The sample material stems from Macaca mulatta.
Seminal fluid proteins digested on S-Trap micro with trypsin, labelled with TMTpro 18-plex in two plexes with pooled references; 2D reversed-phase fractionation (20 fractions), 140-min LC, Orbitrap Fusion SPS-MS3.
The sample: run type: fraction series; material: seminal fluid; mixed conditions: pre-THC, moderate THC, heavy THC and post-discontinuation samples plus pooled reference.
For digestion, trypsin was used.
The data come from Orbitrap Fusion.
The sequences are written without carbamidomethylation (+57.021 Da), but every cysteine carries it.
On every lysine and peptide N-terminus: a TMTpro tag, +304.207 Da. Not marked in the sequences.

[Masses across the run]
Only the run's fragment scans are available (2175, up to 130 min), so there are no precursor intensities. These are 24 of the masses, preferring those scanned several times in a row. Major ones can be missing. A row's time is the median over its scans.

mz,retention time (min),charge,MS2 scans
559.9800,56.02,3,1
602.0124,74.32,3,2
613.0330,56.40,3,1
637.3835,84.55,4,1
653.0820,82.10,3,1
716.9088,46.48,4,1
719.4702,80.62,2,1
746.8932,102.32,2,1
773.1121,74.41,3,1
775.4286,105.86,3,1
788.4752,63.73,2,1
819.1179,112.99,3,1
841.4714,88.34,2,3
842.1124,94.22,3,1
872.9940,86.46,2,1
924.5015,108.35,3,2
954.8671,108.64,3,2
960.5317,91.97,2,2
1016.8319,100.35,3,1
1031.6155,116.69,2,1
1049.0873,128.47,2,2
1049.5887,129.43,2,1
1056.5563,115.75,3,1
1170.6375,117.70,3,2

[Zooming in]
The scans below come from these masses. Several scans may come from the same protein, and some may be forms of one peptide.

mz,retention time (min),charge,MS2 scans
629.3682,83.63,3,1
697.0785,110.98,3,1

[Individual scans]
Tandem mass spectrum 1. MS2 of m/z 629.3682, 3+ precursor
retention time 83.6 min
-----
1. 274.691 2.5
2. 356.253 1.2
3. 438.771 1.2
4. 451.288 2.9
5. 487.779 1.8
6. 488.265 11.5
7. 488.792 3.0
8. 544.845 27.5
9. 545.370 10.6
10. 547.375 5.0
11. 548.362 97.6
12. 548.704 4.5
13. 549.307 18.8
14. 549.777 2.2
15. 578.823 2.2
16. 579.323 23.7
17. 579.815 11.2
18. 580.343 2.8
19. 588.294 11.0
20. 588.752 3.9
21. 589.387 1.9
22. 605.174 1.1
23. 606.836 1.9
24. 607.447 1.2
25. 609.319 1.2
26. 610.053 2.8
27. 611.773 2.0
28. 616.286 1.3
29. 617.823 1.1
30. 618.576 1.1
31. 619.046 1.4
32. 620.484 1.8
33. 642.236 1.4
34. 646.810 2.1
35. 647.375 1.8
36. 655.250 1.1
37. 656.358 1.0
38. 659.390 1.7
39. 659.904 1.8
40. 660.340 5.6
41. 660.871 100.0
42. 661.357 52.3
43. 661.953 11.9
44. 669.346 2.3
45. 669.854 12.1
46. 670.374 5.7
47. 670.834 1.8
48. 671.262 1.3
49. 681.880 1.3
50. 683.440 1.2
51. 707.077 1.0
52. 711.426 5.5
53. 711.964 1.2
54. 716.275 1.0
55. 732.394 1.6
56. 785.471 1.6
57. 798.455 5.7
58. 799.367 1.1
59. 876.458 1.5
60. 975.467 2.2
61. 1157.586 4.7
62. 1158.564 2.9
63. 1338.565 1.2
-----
Proposed peptide: TNLENVLSYPK (confidence 0.90)
Annotated peaks:
-----
1. 274.691 2.5 (y2++)
2. 356.253 1.2 (unknown)
3. 438.771 1.2 (unknown)
4. 451.288 2.9 (unknown)
5. 487.779 1.8 (unknown)
6. 488.265 11.5 (unknown)
7. 488.792 3.0 (unknown)
8. 544.845 27.5 (unknown)
9. 545.370 10.6 (unknown)
10. 547.375 5.0 (unknown)
11. 548.362 97.6 (y2)
12. 548.704 4.5 (unknown)
13. 549.307 18.8 (unknown)
14. 549.777 2.2 (unknown)
15. 578.823 2.2 (unknown)
16. 579.323 23.7 (unknown)
17. 579.815 11.2 (unknown)
18. 580.343 2.8 (unknown)
19. 588.294 11.0 (unknown)
20. 588.752 3.9 (unknown)
21. 589.387 1.9 (unknown)
22. 605.174 1.1 (unknown)
23. 606.836 1.9 (unknown)
24. 607.447 1.2 (unknown)
25. 609.319 1.2 (unknown)
26. 610.053 2.8 (unknown)
27. 611.773 2.0 (unknown)
28. 616.286 1.3 (unknown)
29. 617.823 1.1 (unknown)
30. 618.576 1.1 (unknown)
31. 619.046 1.4 (unknown)
32. 620.484 1.8 (unknown)
33. 642.236 1.4 (unknown)
34. 646.810 2.1 (unknown)
35. 647.375 1.8 (unknown)
36. 655.250 1.1 (unknown)
37. 656.358 1.0 (unknown)
38. 659.390 1.7 (unknown)
39. 659.904 1.8 (unknown)
40. 660.340 5.6 (unknown)
41. 660.871 100.0 (unknown)
42. 661.357 52.3 (unknown)
43. 661.953 11.9 (unknown)
44. 669.346 2.3 (unknown)
45. 669.854 12.1 (unknown)
46. 670.374 5.7 (unknown)
47. 670.834 1.8 (unknown)
48. 671.262 1.3 (unknown)
49. 681.880 1.3 (unknown)
50. 683.440 1.2 (unknown)
51. 707.077 1.0 (unknown)
52. 711.426 5.5 (y3)
53. 711.964 1.2 (unknown)
54. 716.275 1.0 (unknown)
55. 732.394 1.6 (y10-NH3++)
56. 785.471 1.6 (unknown)
57. 798.455 5.7 (y4)
58. 799.367 1.1 (unknown)
59. 876.458 1.5 (b5)
60. 975.467 2.2 (unknown)
61. 1157.586 4.7 (unknown)
62. 1158.564 2.9 (unknown)
63. 1338.565 1.2 (unknown)
-----

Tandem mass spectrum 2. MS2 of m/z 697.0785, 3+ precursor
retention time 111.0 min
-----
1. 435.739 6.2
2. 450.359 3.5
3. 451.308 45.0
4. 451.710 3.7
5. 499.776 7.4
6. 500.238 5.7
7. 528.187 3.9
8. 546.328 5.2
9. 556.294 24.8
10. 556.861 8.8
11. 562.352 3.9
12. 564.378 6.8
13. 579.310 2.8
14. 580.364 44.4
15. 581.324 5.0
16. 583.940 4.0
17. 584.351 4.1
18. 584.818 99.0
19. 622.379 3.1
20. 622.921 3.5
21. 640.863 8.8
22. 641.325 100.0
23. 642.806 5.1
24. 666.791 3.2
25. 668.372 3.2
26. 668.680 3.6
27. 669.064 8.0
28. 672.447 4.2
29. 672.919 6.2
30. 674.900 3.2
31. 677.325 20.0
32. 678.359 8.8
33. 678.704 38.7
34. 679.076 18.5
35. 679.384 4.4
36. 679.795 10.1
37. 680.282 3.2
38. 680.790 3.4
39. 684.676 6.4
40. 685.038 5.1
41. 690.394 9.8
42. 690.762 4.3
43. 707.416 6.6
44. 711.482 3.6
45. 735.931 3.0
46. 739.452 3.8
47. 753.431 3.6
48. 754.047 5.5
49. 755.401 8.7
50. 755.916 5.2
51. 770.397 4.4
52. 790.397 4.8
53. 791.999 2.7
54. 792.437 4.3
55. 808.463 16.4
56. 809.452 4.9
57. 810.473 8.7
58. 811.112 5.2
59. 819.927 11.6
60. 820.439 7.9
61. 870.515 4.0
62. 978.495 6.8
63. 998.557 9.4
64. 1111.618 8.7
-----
Proposed peptide: AAFLYQIGLLDEK (confidence 0.99)
Annotated peaks:
-----
1. 435.739 6.2 (unknown)
2. 450.359 3.5 (unknown)
3. 451.308 45.0 (y1)
4. 451.710 3.7 (unknown)
5. 499.776 7.4 (unknown)
6. 500.238 5.7 (unknown)
7. 528.187 3.9 (unknown)
8. 546.328 5.2 (y7++)
9. 556.294 24.8 (unknown)
10. 556.861 8.8 (unknown)
11. 562.352 3.9 (y2-H2O)
12. 564.378 6.8 (unknown)
13. 579.310 2.8 (unknown)
14. 580.364 44.4 (y2)
15. 581.324 5.0 (unknown)
16. 583.940 4.0 (unknown)
17. 584.351 4.1 (unknown)
18. 584.818 99.0 (unknown)
19. 622.379 3.1 (unknown)
20. 622.921 3.5 (unknown)
21. 640.863 8.8 (unknown)
22. 641.325 100.0 (unknown)
23. 642.806 5.1 (unknown)
24. 666.791 3.2 (unknown)
25. 668.372 3.2 (unknown)
26. 668.680 3.6 (unknown)
27. 669.064 8.0 (unknown)
28. 672.447 4.2 (unknown)
29. 672.919 6.2 (unknown)
30. 674.900 3.2 (unknown)
31. 677.325 20.0 (unknown)
32. 678.359 8.8 (y3-NH3)
33. 678.704 38.7 (unknown)
34. 679.076 18.5 (unknown)
35. 679.384 4.4 (unknown)
36. 679.795 10.1 (unknown)
37. 680.282 3.2 (unknown)
38. 680.790 3.4 (unknown)
39. 684.676 6.4 (unknown)
40. 685.038 5.1 (unknown)
41. 690.394 9.8 (unknown)
42. 690.762 4.3 (unknown)
43. 707.416 6.6 (b4)
44. 711.482 3.6 (unknown)
45. 735.931 3.0 (unknown)
46. 739.452 3.8 (y10-H2O++)
47. 753.431 3.6 (unknown)
48. 754.047 5.5 (unknown)
49. 755.401 8.7 (unknown)
50. 755.916 5.2 (unknown)
51. 770.397 4.4 (unknown)
52. 790.397 4.8 (unknown)
53. 791.999 2.7 (unknown)
54. 792.437 4.3 (unknown)
55. 808.463 16.4 (y4)
56. 809.452 4.9 (unknown)
57. 810.473 8.7 (unknown)
58. 811.112 5.2 (unknown)
59. 819.927 11.6 (unknown)
60. 820.439 7.9 (unknown)
61. 870.515 4.0 (b5)
62. 978.495 6.8 (unknown)
63. 998.557 9.4 (b6)
64. 1111.618 8.7 (b7)
-----

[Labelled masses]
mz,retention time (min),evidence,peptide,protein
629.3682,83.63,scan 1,TNLENVLSYPK,SERPING1
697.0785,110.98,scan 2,AAFLYQIGLLDEK,CPVL